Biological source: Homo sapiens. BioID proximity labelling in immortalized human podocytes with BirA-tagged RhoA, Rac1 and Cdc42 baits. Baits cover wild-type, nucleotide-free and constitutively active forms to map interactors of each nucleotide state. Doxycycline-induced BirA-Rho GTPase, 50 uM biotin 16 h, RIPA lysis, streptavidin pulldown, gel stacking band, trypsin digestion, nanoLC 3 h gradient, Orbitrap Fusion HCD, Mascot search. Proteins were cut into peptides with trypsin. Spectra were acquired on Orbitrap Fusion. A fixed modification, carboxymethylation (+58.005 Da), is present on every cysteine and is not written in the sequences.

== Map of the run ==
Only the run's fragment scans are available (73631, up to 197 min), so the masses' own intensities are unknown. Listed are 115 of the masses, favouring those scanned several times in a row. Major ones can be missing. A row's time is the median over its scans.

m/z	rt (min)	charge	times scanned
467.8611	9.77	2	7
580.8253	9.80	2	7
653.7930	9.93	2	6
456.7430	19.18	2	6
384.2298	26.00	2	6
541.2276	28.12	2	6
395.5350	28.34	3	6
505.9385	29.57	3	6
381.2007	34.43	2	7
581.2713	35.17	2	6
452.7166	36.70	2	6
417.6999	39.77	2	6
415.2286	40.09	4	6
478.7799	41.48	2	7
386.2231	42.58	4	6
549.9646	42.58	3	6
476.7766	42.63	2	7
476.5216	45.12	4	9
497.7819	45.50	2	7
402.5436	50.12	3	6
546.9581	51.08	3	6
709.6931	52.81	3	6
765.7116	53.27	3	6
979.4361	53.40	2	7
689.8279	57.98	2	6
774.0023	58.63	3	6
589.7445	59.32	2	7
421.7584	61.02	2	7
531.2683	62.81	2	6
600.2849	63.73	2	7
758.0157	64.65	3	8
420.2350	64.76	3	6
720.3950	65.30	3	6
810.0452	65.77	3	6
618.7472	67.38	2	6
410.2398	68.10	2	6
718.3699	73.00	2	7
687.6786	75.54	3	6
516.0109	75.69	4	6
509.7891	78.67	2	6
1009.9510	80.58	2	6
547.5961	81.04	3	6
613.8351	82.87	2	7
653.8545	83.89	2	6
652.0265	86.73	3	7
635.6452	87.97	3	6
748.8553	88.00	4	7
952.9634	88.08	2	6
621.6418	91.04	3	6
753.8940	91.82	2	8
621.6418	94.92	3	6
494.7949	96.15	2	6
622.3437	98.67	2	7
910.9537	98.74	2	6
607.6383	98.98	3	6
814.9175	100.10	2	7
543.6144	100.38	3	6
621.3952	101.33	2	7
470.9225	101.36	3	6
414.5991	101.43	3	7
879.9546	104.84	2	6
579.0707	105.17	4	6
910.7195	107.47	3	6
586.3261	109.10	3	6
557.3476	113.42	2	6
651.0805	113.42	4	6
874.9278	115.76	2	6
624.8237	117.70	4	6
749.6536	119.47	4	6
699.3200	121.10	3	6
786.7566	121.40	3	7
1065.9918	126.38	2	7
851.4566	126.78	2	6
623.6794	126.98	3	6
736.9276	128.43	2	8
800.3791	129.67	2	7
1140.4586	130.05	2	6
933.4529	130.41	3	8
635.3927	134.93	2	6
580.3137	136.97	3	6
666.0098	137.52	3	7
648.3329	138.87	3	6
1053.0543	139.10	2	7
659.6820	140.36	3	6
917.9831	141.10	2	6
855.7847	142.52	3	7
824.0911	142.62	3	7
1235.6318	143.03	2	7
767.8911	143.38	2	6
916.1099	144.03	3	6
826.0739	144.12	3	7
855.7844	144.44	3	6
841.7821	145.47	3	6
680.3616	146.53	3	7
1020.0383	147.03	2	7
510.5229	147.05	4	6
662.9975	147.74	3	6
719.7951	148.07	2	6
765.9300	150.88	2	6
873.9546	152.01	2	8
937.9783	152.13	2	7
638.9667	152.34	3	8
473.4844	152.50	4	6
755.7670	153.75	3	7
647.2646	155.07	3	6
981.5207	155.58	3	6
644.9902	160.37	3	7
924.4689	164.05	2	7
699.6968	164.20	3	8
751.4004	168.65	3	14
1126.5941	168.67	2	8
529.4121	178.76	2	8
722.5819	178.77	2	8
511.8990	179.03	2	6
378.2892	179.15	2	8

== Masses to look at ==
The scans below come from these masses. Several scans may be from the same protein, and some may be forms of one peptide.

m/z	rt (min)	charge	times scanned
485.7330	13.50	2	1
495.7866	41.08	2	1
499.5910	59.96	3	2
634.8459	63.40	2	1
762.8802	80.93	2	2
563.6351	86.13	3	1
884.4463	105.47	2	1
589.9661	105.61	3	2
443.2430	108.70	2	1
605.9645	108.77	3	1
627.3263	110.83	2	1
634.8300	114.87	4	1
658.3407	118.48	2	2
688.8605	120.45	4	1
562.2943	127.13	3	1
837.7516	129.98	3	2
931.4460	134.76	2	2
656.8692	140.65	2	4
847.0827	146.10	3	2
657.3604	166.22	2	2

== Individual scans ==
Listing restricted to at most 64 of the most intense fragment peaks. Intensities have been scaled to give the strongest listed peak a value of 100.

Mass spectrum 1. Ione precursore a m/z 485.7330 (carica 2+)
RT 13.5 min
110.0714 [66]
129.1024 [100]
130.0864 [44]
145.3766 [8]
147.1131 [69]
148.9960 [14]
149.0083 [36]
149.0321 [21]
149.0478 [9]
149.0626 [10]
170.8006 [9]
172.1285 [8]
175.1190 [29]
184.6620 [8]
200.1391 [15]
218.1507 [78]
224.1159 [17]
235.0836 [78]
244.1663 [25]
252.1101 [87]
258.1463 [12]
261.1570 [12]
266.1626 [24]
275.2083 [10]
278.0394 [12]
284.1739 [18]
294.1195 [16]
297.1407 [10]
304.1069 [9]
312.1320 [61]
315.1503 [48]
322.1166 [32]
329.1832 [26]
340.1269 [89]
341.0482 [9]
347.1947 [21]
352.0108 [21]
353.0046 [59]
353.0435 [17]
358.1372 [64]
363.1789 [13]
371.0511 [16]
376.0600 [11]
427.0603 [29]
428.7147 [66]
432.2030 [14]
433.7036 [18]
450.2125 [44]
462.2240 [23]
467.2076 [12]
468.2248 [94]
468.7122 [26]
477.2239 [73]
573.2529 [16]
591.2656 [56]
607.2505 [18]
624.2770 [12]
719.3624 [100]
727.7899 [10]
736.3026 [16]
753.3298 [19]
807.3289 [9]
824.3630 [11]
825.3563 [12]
Peptide: NHKEDEAK
ID confidence: 99%
Peak identities: y6 (719.3624), y1-H2O (129.1024), b2 (252.1101), y2 (218.1507), b2-NH3 (235.0836), precursor-NH3(2+) (477.2239), y1 (147.1131), y7(2+) (428.7147), imm(H) (110.0714), y5 (591.2656), y1-NH3 (130.0864), y3-H2O (329.1832), internal HK (266.1626), y4 (462.2240), y3 (347.1947), b6 (753.3298), b5-NH3 (607.2505), a2 (224.1159), b6-NH3 (736.3026), y5-H2O (573.2529), y2-H2O (200.1391), b3-NH3 (363.1789), b5 (624.2770), internal KE (258.1463), b7 (824.3630), b7-NH3 (807.3289)

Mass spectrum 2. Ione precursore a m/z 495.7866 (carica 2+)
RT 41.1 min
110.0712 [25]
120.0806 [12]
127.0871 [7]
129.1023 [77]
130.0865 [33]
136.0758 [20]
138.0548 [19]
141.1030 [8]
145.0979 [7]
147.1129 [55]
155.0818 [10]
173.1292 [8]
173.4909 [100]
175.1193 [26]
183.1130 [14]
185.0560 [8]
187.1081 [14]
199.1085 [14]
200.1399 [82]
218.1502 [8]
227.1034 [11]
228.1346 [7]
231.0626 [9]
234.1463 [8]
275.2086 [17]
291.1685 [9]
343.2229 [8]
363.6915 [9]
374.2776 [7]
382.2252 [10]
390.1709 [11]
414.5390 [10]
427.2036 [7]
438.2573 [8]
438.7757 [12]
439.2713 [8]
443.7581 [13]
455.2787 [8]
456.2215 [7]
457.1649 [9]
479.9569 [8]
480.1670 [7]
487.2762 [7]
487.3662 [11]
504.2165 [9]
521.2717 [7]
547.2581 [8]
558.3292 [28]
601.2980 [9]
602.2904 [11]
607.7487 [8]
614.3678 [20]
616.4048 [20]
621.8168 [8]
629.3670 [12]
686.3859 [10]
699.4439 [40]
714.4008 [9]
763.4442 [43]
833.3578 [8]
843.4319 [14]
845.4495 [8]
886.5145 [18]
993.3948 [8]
Peptide: NLM(+15.99)EIVKK
ID confidence: 99%
Peak identities: a2 (200.1399), y1-H2O (129.1023), y1 (147.1129), y6 (763.4442), y6-CH4SO (699.4439), y1-NH3 (130.0865), y5 (616.4048), y2 (275.2086), y4 (487.3662), internal LM(+15.99)E (390.1709), y6(2+) (382.2252), b4 (504.2165), y3 (374.2776), b2 (228.1346), precursor-NH3(2+) (487.2762)

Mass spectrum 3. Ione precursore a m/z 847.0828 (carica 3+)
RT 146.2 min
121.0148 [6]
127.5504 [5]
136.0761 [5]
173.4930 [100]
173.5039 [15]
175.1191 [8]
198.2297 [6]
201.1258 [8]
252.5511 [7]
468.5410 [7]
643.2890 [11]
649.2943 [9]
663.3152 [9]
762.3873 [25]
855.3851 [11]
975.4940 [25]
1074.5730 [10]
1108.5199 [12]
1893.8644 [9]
Peptide: (+27.99)-EKLEDPDPGVQSAAVNVICELAR
ID confidence: 35%
Peak identities: y6 (762.3873), y8 (975.4940), b10 (1108.5199), b7 (855.3851), b5 (643.2890), y9 (1074.5730), y5 (649.2943), y1 (175.1191)

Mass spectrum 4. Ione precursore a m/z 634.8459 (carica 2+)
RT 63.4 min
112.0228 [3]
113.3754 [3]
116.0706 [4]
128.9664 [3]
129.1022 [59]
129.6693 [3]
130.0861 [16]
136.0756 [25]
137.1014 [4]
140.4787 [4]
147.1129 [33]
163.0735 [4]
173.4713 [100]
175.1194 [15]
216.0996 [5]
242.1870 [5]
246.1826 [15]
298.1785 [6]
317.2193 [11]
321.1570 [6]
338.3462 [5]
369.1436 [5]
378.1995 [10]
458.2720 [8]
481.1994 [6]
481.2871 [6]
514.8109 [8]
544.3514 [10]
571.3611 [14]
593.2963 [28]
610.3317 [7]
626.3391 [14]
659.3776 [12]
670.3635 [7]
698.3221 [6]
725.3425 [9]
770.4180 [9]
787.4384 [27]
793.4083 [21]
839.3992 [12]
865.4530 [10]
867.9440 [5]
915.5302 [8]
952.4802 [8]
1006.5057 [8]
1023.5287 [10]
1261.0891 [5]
Peptide: (-17.03)-QELKQDNIAVK
ID confidence: 99%
Peak identities: y1-H2O (129.1022), y1 (147.1129), b5-NH3 (593.2963), y7 (787.4384), y1-NH3 (130.0861), y2 (246.1826), precursor-NH3(2+) (626.3391), b7 (839.3992), y6 (659.3776), y3 (317.2193), y5 (544.3514), b9 (1023.5287), b6 (725.3425), y7-NH3 (770.4180), y9(2+) (514.8109), b9-NH3 (1006.5057), y8 (915.5302), b8 (952.4802), y8(2+) (458.2720), b5 (610.3317), internal LK (242.1870)

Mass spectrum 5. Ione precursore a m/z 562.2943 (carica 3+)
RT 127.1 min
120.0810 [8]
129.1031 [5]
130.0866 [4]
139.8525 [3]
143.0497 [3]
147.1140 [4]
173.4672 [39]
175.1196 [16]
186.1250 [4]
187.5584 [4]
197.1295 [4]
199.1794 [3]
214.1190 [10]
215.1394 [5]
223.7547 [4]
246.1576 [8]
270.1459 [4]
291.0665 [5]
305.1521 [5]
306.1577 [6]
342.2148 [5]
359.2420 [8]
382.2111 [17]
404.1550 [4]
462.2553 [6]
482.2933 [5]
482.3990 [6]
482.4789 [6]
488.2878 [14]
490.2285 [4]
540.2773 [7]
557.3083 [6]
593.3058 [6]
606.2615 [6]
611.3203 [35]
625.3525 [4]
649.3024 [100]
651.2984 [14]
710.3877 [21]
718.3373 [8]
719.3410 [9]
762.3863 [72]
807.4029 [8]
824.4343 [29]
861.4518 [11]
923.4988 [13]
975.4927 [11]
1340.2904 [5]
Peptide: PGVQSAAVNVICELAR
ID confidence: 98%
Peak identities: y5 (649.3024), y6 (762.3863), b7 (611.3203), b9 (824.4343), b8 (710.3877), b4 (382.2111), y1 (175.1196), y4 (488.2878), b10 (923.4988), y8 (975.4927), y7 (861.4518), internal VN (214.1190), y3 (359.2420), b9-NH3 (807.4029), y2 (246.1576), b6 (540.2773), b7-H2O (593.3058), internal CE (291.0665), y3-NH3 (342.2148), internal VN-CO (186.1250)

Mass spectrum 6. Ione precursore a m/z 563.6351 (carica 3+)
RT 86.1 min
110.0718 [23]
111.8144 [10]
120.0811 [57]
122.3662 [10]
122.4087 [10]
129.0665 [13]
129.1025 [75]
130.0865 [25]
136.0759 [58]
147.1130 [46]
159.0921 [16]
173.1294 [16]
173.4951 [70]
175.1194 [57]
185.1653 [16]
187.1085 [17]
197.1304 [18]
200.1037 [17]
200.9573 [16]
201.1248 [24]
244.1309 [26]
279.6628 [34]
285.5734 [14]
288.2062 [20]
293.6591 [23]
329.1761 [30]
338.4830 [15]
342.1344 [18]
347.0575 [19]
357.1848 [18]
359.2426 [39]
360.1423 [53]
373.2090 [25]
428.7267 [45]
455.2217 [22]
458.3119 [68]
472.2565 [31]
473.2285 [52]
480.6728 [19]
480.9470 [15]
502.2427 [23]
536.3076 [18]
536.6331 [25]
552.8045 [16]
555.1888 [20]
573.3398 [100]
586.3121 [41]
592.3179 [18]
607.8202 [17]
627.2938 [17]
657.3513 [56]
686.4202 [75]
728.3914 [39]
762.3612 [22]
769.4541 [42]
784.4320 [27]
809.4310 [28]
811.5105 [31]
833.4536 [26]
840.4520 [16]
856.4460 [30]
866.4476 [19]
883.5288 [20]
Peptide: (+27.99)-HGHLIAAQM(+15.99)LDVAIR
ID confidence: 80%
Peak identities: y5 (573.3398), y6 (686.4202), y4 (458.3119), y1 (175.1194), b6 (657.3513), b3 (360.1423), b4 (473.2285), b8(2+) (428.7267), b5 (586.3121), b7 (728.3914), y3 (359.2426), y8-H2O(2+) (472.2565), b8 (856.4460), b6(2+) (329.1761), y7 (833.4536), b5(2+) (293.6591), imm(H) (110.0718), b9(2+) (502.2427), b4-H2O (455.2217), y2 (288.2062), b3-H2O (342.1344), internal AQ (200.1037)

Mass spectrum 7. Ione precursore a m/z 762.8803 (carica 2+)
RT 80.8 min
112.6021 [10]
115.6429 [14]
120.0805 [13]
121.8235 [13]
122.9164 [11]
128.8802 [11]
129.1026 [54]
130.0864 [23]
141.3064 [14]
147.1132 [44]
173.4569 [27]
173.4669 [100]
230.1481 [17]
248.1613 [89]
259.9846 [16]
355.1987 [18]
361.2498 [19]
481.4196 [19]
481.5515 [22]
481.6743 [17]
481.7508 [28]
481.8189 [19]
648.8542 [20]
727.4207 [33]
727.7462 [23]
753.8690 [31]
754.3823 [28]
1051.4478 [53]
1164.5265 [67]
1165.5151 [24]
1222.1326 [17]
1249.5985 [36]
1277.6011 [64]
Peptide: (+27.99)-AEGTTYRDELLTK
ID confidence: 40%
Peak identities: y2 (248.1613), b10 (1164.5265), b11 (1277.6011), y1-H2O (129.1026), b9 (1051.4478), y1 (147.1132), precursor-H2O(2+) (753.8690), precursor-NH3(2+) (754.3823), y1-NH3 (130.0864), y11(2+) (648.8542), y3 (361.2498), y2-H2O (230.1481)

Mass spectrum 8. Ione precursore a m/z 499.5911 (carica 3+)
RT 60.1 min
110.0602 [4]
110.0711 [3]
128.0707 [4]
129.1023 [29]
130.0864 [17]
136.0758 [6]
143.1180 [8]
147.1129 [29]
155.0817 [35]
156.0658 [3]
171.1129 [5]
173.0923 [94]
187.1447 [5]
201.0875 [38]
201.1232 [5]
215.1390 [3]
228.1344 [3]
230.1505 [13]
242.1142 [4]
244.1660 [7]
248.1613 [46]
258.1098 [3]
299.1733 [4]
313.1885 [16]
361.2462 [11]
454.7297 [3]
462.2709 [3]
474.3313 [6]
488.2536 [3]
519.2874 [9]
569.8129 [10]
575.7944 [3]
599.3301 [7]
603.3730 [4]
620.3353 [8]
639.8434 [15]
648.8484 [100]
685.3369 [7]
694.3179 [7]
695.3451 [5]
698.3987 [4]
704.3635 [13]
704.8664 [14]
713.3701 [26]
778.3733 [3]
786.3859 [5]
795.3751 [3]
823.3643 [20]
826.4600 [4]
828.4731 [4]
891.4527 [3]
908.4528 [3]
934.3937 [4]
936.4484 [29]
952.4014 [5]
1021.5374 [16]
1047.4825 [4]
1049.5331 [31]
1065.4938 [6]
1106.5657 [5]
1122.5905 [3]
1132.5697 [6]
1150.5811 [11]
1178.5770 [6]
Peptide: AEGTTYRDELLTK
ID confidence: 99%
Peak identities: y11(2+) (648.8484), a2 (173.0923), y2 (248.1613), b2 (201.0875), y1 (147.1129), y1-H2O (129.1023), y12(2+) (713.3701), y1-NH3 (130.0864), y11-H2O(2+) (639.8434), y12-H2O(2+) iso1 (704.8664), y2-H2O (230.1505), y12-H2O(2+) (704.3635), y3 (361.2462), y9(2+) (569.8129), y8(2+) (519.2874), y10(2+) (620.3353), imm(Y) (136.0758), y4 (474.3313), internal LT-CO (187.1447), y5 (603.3730), internal LT (215.1390), b3 (258.1098)

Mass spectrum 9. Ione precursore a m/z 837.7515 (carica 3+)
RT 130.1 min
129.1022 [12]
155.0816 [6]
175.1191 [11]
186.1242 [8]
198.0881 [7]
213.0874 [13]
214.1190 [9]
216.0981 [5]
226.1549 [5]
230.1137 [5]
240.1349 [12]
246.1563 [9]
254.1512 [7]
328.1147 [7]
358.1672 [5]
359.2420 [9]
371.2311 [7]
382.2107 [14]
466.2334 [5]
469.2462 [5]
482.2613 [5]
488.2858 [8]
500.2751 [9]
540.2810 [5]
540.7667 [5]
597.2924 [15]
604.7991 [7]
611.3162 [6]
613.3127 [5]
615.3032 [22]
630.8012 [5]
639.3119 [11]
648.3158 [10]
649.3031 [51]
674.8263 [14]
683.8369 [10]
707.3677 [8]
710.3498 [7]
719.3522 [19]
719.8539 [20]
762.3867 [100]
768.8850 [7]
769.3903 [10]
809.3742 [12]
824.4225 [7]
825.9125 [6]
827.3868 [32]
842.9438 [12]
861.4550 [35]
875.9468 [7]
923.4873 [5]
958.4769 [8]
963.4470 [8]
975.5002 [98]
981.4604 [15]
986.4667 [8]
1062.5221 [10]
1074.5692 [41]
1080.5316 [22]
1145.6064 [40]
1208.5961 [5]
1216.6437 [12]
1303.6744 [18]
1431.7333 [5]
Relative to scan 5, this peptide measures about 826.37 Da heavier. The peaks in common include scan 5's y1, y2, y3, y4, y5, y6, y7 and y8. Shifted by that mass: that scan's b4 to 1208.5961 (b11 here).
Peptide: EKLEDPDPGVQSAAVNVICELAR
ID confidence: 99%
Peak identities: y6 (762.3867), y8 (975.5002), y5 (649.3031), y9 (1074.5692), y10 (1145.6064), y7 (861.4550), b7 (827.3868), b5 (615.3032), b10 (1080.5316), b14(2+) iso1 (719.8539), b14(2+) (719.3522), y12 (1303.6744), b5-H2O (597.2924), b9 (981.4604), internal PGVQ (382.2107), b13-H2O(2+) (674.8263), internal DP (213.0874), y16(2+) (842.9438), b7-H2O (809.3742), y11 (1216.6437), b2-H2O (240.1349), y1 (175.1191), b12-H2O(2+) (639.3119), b15(2+) iso1 (769.3903), b13(2+) (683.8369), b12(2+) (648.3158), b10-H2O (1062.5221), y2 (246.1563), y3 (359.2420), b4 (500.2751), internal VN (214.1190), y8-NH3 (958.4769), y13-H2O(2+) (707.3677), internal VN-CO (186.1242), y4 (488.2858), b9-H2O (963.4470), internal PGV (254.1512), internal DPD (328.1147), b15(2+) (768.8850), internal QS-H2O (198.0881), b11(2+) (604.7991), b3 (371.2311), b14-H2O(2+) (710.3498), internal PG (155.0816), b16(2+) (825.9125), y13 (1431.7333), b11 (1208.5961), internal PGVQSA (540.2810), b4-H2O (482.2613), internal PDPGV (466.2334), internal SAA (230.1137), b10(2+) (540.7667), internal QS (216.0981), internal PGVQS (469.2462)

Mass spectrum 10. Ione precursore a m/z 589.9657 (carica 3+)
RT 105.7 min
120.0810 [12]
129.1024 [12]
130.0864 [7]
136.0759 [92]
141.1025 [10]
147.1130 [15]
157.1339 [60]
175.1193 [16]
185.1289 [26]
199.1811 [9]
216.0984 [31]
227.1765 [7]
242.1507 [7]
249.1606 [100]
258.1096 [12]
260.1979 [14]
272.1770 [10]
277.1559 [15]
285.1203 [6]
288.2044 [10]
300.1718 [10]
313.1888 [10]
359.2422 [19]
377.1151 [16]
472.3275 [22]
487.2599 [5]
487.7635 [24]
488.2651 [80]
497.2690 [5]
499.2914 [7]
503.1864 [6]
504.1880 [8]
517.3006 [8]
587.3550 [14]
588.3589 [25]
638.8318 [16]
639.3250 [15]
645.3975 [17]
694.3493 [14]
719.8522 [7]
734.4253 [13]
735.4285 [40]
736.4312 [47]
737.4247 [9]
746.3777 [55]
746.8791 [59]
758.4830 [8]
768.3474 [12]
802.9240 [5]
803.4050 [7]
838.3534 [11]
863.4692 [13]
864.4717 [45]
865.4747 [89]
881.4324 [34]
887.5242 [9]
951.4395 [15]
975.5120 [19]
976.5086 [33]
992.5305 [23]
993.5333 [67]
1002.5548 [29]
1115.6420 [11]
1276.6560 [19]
Peptide: YISQCIDEIKQELK
ID confidence: 99%
Peak identities: a2 (249.1606), imm(Y) (136.0759), y12(2+) iso1 (746.8791), y12(2+) (746.3777), y8 (1002.5548), y10 (1276.6560), y5 (645.3975), y10(2+) (638.8318), internal SQC (377.1151), y1 (147.1130), b2 (277.1559), y2 (260.1979), y11-NH3(2+) (694.3493), y1-H2O (129.1024), y9 (1115.6420), y7 (887.5242), y4 (517.3006), y6 (758.4830), y4-H2O (499.2914), y1-NH3 (130.0864), y13(2+) (802.9240)

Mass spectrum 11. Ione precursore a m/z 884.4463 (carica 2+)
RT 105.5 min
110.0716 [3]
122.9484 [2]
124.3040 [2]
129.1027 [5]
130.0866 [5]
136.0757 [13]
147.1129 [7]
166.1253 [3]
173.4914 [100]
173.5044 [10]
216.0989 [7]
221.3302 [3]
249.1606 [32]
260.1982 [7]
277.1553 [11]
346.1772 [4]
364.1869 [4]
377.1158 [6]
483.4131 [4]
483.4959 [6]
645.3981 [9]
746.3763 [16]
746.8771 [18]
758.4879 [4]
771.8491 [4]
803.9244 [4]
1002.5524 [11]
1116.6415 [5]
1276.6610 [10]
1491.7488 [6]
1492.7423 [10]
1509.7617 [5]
The same neutral mass as scan 10, in a different charge state and at about the same time. Recurring here: scan 10's b2, y1, y2, y5, y6, y8, y10 and y12(2+).
Peptide: YISQCIDEIKQELK
ID confidence: 99%
Peak identities: a2 (249.1606), y12(2+) iso1 (746.8771), y12(2+) (746.3763), imm(Y) (136.0757), y8 (1002.5524), b2 (277.1553), y12 iso1 (1492.7423), y10 (1276.6610), y5 (645.3981), y1 (147.1129), internal SQ (216.0989), y2 (260.1982), internal SQC (377.1158), y12 (1491.7488), y1-NH3 (130.0866), y1-H2O (129.1027), b3-H2O (346.1772), b3 (364.1869), y6 (758.4879)

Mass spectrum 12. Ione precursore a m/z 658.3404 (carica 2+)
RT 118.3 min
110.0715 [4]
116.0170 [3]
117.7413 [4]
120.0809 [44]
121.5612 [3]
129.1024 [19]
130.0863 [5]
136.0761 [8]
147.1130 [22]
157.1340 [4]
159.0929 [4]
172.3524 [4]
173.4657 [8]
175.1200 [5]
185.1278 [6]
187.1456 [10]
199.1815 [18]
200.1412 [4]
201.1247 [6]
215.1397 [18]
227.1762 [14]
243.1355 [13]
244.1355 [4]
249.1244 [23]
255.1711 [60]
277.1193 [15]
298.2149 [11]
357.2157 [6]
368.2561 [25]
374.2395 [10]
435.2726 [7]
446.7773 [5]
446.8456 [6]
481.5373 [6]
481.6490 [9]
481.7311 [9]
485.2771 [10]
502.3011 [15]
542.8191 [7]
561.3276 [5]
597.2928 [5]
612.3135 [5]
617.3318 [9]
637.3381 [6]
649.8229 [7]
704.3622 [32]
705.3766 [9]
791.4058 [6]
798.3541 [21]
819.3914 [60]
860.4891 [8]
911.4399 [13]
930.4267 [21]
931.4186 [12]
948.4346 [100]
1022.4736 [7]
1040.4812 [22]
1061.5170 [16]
Peptide: (+27.99)-ILIEDSDQNLK
ID confidence: 85%
Peak identities: y8 (948.4346), y7 (819.3914), b2 (255.1711), y6 (704.3622), b3 (368.2561), y1 (147.1130), y8-H2O (930.4267), y1-H2O (129.1024), internal IE-CO (215.1397), y9 (1061.5170), y4 (502.3011), a2 (227.1762), internal IE (243.1355), y8-NH3 (931.4186), y4-NH3 (485.2771), y3 (374.2395), y5 (617.3318), precursor-NH3(2+) (649.8229), y3-NH3 (357.2157), y1-NH3 (130.0863)

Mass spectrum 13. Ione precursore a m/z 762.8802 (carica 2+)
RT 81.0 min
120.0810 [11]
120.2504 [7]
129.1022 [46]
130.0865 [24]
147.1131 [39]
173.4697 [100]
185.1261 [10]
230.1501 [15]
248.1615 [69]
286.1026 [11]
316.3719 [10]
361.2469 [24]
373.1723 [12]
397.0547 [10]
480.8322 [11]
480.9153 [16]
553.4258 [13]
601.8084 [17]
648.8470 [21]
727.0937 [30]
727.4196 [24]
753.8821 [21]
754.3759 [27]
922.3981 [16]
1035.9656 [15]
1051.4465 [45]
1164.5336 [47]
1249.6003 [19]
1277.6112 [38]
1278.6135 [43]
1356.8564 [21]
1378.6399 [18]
Relative to scan 8, this peptide measures about 27.99 Da heavier. The peaks in common include that scan's y1, y2, y3 and y11(2+). Moved by the same mass: that scan's b3 to 286.1026.
Peptide: (+27.99)-AEGTTYRDELLTK
ID confidence: 90%
Peak identities: y2 (248.1615), b10 (1164.5336), y1-H2O (129.1022), b9 (1051.4465), b11 iso1 (1278.6135), y1 (147.1131), b11 (1277.6112), precursor-NH3(2+) (754.3759), y1-NH3 (130.0865), y3 (361.2469), precursor-H2O(2+) (753.8821), y11(2+) (648.8470), b12 (1378.6399), b8 (922.3981), y2-H2O (230.1501), b3 (286.1026)

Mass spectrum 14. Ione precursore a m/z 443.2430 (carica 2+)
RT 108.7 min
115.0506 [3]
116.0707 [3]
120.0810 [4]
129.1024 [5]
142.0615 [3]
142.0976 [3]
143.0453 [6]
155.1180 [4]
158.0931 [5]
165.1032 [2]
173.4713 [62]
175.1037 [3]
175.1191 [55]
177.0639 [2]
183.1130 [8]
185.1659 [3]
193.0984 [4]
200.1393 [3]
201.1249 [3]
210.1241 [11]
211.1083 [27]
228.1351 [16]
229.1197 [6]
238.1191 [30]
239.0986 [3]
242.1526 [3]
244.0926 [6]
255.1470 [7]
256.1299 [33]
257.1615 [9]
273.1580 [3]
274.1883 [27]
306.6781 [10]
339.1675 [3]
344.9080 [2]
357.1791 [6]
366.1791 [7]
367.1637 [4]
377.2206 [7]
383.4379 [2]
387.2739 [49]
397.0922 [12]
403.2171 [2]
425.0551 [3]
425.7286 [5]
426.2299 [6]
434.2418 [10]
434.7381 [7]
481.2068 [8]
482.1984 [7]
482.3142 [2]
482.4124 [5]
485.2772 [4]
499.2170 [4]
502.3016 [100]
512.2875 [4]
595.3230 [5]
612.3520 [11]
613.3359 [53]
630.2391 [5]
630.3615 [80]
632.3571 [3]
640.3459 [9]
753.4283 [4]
Peptide: (+27.99)-NLQDLVR
ID confidence: 70%
Peak identities: y4 (502.3016), y5 (630.3615), y1 (175.1191), y5-NH3 (613.3359), y3 (387.2739), b2 (256.1299), b2-H2O (238.1191), y2 (274.1883), a2 (228.1351), y5-H2O (612.3520), precursor-H2O(2+) (434.2418), y5-H2O(2+) (306.6781), y2-NH3 (257.1615), b4-H2O (481.2068), precursor-NH3(2+) (434.7381), b3-H2O (366.1791), internal QD (244.0926), internal LQD (357.1791), internal DL (229.1197), b1 (143.0453), y1-NH3 (158.0931), y4-NH3 (485.2772), b4 (499.2170), b3-NH3 (367.1637), internal LQ (242.1526), internal DL-CO (201.1249), a1 (115.0506)

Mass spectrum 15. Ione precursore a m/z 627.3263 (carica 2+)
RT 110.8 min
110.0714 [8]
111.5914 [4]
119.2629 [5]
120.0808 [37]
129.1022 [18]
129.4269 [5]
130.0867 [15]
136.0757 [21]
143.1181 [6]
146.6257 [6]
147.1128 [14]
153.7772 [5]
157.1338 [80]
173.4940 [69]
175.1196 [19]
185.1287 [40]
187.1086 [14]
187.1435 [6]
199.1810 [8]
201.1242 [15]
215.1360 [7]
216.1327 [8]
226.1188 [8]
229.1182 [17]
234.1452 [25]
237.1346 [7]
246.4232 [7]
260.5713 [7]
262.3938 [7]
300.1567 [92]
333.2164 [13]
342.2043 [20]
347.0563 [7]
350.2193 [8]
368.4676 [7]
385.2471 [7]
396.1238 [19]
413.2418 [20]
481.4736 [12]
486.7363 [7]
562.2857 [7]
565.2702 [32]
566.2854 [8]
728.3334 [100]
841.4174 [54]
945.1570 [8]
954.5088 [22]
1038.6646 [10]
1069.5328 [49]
Peptide: no reliable match

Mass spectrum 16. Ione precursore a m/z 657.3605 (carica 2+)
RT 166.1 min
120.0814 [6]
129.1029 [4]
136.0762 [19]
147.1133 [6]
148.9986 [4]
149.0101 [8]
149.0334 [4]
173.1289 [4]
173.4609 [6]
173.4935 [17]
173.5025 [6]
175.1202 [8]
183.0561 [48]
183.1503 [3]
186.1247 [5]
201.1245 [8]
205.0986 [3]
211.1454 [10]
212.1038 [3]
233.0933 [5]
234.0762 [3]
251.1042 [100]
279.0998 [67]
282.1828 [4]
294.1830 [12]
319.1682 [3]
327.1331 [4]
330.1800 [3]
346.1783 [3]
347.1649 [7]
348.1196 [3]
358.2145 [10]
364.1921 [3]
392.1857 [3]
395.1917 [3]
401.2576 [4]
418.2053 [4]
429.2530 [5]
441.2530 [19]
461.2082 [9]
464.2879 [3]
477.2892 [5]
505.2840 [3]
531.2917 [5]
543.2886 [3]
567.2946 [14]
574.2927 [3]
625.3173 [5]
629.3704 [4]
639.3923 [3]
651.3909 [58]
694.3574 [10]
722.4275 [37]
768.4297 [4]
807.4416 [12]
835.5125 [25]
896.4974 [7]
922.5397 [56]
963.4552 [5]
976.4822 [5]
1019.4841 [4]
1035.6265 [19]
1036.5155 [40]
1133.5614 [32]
Peptide: N(+0.98)YLSLAPLFFK
ID confidence: 98%
Peak identities: a2 (251.1042), b2 (279.0998), y5 (651.3909), y8 (922.5397), y6 (722.4275), y7 (835.5125), y9 (1035.6265), y3 (441.2530), imm(Y) (136.0762), y2 (294.1830), internal PLF (358.2145), internal PL (211.1454), b4-H2O (461.2082), internal LS (201.1245), y1 (147.1133), imm(F) (120.0814), internal APLF (429.2530), internal LS-CO (173.1289), y1-H2O (129.1029), internal LAP (282.1828), b3 (392.1857), a3 (364.1921), b5-H2O (574.2927), internal PLFF (505.2840), internal PL-CO (183.1503)

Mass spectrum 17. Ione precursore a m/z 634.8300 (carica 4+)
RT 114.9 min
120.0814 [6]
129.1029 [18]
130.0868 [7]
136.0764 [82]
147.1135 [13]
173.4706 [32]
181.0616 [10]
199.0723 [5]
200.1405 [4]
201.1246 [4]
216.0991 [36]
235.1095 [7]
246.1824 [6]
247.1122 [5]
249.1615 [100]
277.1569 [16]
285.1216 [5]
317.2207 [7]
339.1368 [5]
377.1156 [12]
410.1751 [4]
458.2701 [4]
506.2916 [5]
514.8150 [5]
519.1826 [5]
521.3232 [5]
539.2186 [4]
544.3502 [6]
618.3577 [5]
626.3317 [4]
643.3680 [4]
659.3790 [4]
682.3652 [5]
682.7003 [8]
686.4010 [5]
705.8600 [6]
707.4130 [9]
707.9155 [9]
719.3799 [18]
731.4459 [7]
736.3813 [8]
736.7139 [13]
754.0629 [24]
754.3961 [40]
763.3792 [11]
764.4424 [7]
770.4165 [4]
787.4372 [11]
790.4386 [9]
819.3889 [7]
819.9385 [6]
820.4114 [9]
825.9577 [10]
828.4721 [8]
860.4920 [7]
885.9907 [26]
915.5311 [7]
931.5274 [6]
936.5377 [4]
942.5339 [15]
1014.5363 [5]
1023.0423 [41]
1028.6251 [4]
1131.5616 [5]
Compared with scan 11, the neutral mass is about 768.41 Da heavier. Shared peaks include scan 11's b2 and y1. Shifted by that mass: scan 11's y2 to 1028.6251 (y9 here).
Peptide: YISQCIDEIKQELKQDNIAVK
ID confidence: 99%
Peak identities: a2 (249.1615), imm(Y) (136.0764), y17(2+) (1023.0423), y19(3+) iso1 (754.3961), internal SQ (216.0991), y15(2+) (885.9907), y19(3+) (754.0629), y1-H2O (129.1029), b2 (277.1569), y16(2+) (942.5339), y1 (147.1135), internal SQC (377.1156), y7 (787.4372), y12(2+) iso1 (707.9155), y12(2+) (707.4130), y17(3+) iso1 (682.7003), y14(2+) (828.4721), y8 (915.5311), y1-NH3 (130.0868), y3 (317.2207), y5 (544.3502), y2 (246.1824), y17-NH3(2+) (1014.5363), y17(3+) (682.3652), y9(2+) (514.8150), internal CIDE (519.1826), y11(2+) (643.3680), y6 (659.3790), internal IS (201.1246), y9 (1028.6251), y7-NH3 (770.4165), y8(2+) (458.2701)

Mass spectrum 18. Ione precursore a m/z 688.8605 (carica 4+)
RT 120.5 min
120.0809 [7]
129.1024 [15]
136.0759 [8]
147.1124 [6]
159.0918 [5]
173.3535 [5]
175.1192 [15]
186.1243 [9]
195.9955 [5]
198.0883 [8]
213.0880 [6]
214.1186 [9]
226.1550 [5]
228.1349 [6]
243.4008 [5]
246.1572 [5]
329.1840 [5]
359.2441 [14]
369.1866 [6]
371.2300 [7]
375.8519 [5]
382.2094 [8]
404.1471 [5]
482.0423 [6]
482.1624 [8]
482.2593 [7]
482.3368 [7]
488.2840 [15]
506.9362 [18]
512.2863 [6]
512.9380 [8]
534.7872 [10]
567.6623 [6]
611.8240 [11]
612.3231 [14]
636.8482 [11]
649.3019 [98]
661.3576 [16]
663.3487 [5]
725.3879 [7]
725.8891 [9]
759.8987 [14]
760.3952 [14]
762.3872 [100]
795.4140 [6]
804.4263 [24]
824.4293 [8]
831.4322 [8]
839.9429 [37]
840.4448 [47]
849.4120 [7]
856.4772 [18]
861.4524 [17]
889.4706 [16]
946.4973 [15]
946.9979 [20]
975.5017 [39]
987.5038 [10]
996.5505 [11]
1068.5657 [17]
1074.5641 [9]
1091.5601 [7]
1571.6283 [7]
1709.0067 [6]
Compared with scan 9, the neutral mass is about 241.18 Da heavier. The peaks in common include scan 9's y2, y3, y4, y5, y6, y7, y8 and y9. Shifted by that mass, divided by the ion's charge: that scan's b5 to 856.4772 (b7 here), b7 to 1068.5657 (b9 here), b10(2+) to 661.3576 (b12(2+) here), b11(2+) to 725.3879 (b13(2+) here), b13(2+) to 804.4263 (b15(2+) here).
Peptide: LKEKLEDPDPGVQSAAVNVICELAR
ID confidence: 99%
Peak identities: y6 (762.3872), y5 (649.3019), b16(2+) iso1 (840.4448), y8 (975.5017), b16(2+) (839.9429), b15(2+) (804.4263), b18(2+) iso1 (946.9979), b7 (856.4772), b9 (1068.5657), y7 (861.4524), b12(2+) (661.3576), b17(2+) (889.4706), b18(2+) (946.4973), y1 (175.1192), y4 (488.2840), y3 (359.2441), b14-NH3(2+) (760.3952), b14-H2O(2+) (759.8987), b11(2+) iso1 (612.3231), b11(2+) (611.8240), b9(2+) (534.7872), b19-NH3(2+) (987.5038), b13(2+) iso1 (725.8891), internal VN (214.1186), internal VN-CO (186.1243), y9 (1074.5641), internal PGVQ (382.2094), b14(3+) (512.9380), b16-NH3(2+) (831.4322), b13(2+) (725.3879), b3 (371.2300), b15-H2O(2+) (795.4140), internal DP (213.0880), internal VQ (228.1349), y2 (246.1572), internal SAAV (329.1840)

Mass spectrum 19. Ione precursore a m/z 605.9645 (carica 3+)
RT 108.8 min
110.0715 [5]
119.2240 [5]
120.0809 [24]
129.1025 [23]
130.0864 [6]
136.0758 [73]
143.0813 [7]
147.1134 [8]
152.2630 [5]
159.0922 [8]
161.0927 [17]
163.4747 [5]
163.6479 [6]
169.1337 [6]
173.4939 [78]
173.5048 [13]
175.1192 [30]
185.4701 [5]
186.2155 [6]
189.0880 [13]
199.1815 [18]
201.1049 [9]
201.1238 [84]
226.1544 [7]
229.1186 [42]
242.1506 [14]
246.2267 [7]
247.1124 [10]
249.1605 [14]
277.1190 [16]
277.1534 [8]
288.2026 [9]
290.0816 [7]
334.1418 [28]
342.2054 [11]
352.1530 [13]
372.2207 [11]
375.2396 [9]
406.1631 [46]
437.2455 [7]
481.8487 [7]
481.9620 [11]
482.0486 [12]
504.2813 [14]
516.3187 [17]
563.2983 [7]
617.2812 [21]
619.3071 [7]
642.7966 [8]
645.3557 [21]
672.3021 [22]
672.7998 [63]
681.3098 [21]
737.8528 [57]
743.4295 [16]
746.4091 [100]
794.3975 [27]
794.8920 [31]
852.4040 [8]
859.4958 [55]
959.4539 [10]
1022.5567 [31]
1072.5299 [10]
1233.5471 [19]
Peptide: DLILQCLD(-18.01)DKDESIR
ID confidence: 45%
Also possible: DLILQCLDD(-18.01)KDESIR 45%
Peak identities, assuming the first: a2 (201.1238), y11-NH3(2+) (672.7998), y12(2+) (737.8528), b2 (229.1186), y13(2+) iso1 (794.8920), y1 (175.1192), y13(2+) (794.3975), y11-H2O(2+) (672.3021), y11(2+) (681.3098), y10(2+) (617.2812), y10 (1233.5471), y4 (504.2813), b3 (342.2054), y9 (1072.5299), y8 (959.4539), y3 (375.2396), y2 (288.2026), y5 (619.3071)

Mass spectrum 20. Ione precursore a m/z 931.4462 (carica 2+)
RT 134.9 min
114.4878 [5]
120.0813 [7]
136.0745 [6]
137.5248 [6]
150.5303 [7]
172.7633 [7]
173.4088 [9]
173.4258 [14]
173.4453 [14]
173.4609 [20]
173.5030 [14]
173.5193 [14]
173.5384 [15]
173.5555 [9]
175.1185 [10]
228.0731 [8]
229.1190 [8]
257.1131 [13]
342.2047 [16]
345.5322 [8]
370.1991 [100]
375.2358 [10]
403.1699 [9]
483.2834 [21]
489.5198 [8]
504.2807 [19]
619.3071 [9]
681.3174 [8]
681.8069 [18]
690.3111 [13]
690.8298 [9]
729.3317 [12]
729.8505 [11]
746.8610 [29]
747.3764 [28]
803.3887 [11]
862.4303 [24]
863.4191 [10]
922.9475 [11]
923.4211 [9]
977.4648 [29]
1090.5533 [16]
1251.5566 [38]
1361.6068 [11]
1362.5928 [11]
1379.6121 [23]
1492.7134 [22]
Peptide: (+27.99)-DLILQCLDDKDESIR
ID confidence: 90%
Peak identities: b3 (370.1991), y10 (1251.5566), y8 (977.4648), y12(2+) (746.8610), y7 (862.4303), y11 (1379.6121), y12 (1492.7134), b4 (483.2834), y4 (504.2807), y11-NH3(2+) (681.8069), a3 (342.2047), y9 (1090.5533), b2 (257.1131), y11(2+) (690.3111), precursor-NH3(2+) (922.9475), y11-H2O (1361.6068), y13(2+) (803.3887), y11-NH3 (1362.5928), y1 (175.1185), y3 (375.2358), y5 (619.3071), a2 (229.1190)

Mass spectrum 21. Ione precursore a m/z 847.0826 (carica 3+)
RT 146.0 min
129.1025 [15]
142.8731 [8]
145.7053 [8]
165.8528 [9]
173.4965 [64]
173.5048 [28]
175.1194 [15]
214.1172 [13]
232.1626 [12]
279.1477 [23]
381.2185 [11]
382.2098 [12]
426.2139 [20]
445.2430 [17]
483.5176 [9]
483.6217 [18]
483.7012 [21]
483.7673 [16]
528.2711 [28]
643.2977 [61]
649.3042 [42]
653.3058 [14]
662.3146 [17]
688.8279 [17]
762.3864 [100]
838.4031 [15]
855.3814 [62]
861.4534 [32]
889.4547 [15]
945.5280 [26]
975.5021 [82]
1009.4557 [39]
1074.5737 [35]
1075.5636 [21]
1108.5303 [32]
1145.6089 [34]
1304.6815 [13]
Relative to scan 9, this peptide measures about 27.99 Da heavier. The peaks in common include scan 9's y1, y5, y6, y7, y8, y9 and y10. Shifted by that mass: that scan's b4 to 528.2711, b5 to 643.2977, b7 to 855.3814, b9 to 1009.4557, b10 to 1108.5303.
Peptide: (+27.99)-EKLEDPDPGVQSAAVNVICELAR
ID confidence: 85%
Peak identities: y6 (762.3864), y8 (975.5021), b7 (855.3814), b5 (643.2977), y5 (649.3042), b9 (1009.4557), y9 (1074.5737), y10 (1145.6089), y7 (861.4534), b10 (1108.5303), b4 (528.2711), b13-H2O(2+) (688.8279), b12(2+) (662.3146), b17(2+) (889.4547), y1 (175.1194), b12-H2O(2+) (653.3058), internal PGVQ (382.2098), b3-H2O (381.2185)

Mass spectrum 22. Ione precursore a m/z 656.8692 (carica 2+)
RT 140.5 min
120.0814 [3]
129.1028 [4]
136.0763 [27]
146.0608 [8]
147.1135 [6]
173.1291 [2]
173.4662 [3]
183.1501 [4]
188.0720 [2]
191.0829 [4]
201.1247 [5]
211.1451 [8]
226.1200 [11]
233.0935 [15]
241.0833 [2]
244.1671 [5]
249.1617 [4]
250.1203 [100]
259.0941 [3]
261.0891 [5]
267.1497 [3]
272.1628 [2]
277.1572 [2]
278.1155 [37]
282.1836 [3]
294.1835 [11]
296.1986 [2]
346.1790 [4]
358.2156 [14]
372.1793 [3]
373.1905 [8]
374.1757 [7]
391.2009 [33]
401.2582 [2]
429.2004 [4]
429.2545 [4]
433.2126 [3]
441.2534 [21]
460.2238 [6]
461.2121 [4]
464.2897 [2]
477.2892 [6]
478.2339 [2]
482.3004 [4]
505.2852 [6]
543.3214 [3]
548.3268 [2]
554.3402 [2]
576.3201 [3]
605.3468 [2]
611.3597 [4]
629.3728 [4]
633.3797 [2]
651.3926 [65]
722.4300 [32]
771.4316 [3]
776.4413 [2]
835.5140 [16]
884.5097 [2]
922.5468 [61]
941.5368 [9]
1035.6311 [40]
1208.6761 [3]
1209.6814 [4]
Relative to scan 16, this peptide measures about 0.98 Da lighter. The peaks in common include that scan's y1, y2, y3, y5, y6, y7, y8 and y9. Moved by the same mass: that scan's b2 to 278.1155, b3 to 391.2009.
Peptide: NYLSLAPLFFK
ID confidence: 99%
Peak identities: a2 (250.1203), y5 (651.3926), y8 (922.5468), y9 (1035.6311), b2 (278.1155), b3 (391.2009), y6 (722.4300), imm(Y) (136.0763), y3 (441.2534), y7 (835.5140), internal PLF (358.2156), y2 (294.1835), internal PL (211.1451), b3-H2O (373.1905), b3-NH3 (374.1757), b4-H2O (460.2238), internal PLFF (505.2852), y1 (147.1135), b2-NH3 (261.0891), internal LS (201.1247), internal PL-CO (183.1501), y1-H2O (129.1028), internal APLF (429.2545), imm(F) (120.0814), internal LAP (282.1836), b4 (478.2339), internal SLA (272.1628), y4 (554.3402), internal LS-CO (173.1291), y2-NH3 (277.1572)

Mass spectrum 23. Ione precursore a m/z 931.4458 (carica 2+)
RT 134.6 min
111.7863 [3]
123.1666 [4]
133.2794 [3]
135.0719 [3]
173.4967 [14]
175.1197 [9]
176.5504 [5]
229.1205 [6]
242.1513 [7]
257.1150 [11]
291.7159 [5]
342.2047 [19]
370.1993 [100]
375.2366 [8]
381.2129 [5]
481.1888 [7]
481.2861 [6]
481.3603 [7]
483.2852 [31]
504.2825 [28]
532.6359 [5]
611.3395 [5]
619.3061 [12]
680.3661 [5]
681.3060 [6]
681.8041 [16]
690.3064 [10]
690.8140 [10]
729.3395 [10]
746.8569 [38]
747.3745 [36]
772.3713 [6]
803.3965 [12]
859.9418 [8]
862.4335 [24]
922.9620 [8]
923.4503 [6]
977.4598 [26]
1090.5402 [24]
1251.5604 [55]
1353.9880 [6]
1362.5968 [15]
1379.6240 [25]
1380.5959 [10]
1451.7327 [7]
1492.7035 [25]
Same precursor as scan 20 and at about the same time. The peaks in common include scan 20's y8, y9, y10, y11, y11(2+), y12, y12(2+) and y13(2+).
Peptide: (+27.99)-DLILQCLDDKDESIR
ID confidence: 90%
Peak identities: b3 (370.1993), y10 (1251.5604), y12(2+) (746.8569), b4 (483.2852), y4 (504.2825), y8 (977.4598), y12 (1492.7035), y11 (1379.6240), y9 (1090.5402), y7 (862.4335), a3 (342.2047), y11-NH3(2+) (681.8041), y11-NH3 (1362.5968), y13(2+) (803.3965), y5 (619.3061), b2 (257.1150), y11(2+) iso1 (690.8140), y11(2+) (690.3064), y1 (175.1197), y3 (375.2366), y14(2+) (859.9418), internal LQ (242.1513), y11-H2O(2+) (681.3060), a2 (229.1205), b5 (611.3395)

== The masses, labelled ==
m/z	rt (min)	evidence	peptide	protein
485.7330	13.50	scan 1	NHKEDEAK	AP3D1
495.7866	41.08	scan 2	NLM(+15.99)EIVKK	AP3D1
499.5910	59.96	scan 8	AEGTTYRDELLTK	AP3D1
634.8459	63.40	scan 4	(-17.03)-QELKQDNIAVK	AP3D1
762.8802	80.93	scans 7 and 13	(+27.99)-AEGTTYRDELLTK	AP3D1
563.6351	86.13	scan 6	(+27.99)-HGHLIAAQM(+15.99)LDVAIR (uncertain)	AP3D1, if the peptide is right
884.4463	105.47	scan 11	YISQCIDEIKQELK	AP3D1
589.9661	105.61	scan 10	YISQCIDEIKQELK	AP3D1
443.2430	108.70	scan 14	(+27.99)-NLQDLVR (uncertain)	AP3D1, if the peptide is right
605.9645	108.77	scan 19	DLILQCLD(-18.01)DKDESIR (site uncertain)	AP3D1
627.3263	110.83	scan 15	not assigned	-
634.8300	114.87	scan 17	YISQCIDEIKQELKQDNIAVK	AP3D1
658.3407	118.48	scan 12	(+27.99)-ILIEDSDQNLK	AP3D1
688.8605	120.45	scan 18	LKEKLEDPDPGVQSAAVNVICELAR	AP3D1
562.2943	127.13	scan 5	PGVQSAAVNVICELAR	AP3D1
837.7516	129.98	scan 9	EKLEDPDPGVQSAAVNVICELAR	AP3D1
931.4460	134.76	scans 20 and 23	(+27.99)-DLILQCLDDKDESIR	AP3D1
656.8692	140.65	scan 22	NYLSLAPLFFK	AP3D1
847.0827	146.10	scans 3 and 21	(+27.99)-EKLEDPDPGVQSAAVNVICELAR	AP3D1
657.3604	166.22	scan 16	N(+0.98)YLSLAPLFFK	AP3D1

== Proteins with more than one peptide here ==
- Scans 1, 2, 4, 5, 8, 9, 10, 11, 12, 13, 16, 17, 18, 19, 20, 21, 22 and 23: 12 peptides of AP-3 complex subunit delta-1 (AP3D1, O14617). These scans cover residues 27-55, 188-212, 217-227, 310-320, 343-357, 372-379 and 387-399 of its 1153 residues. Scans 3, 6, 7 and 14 may belong here too.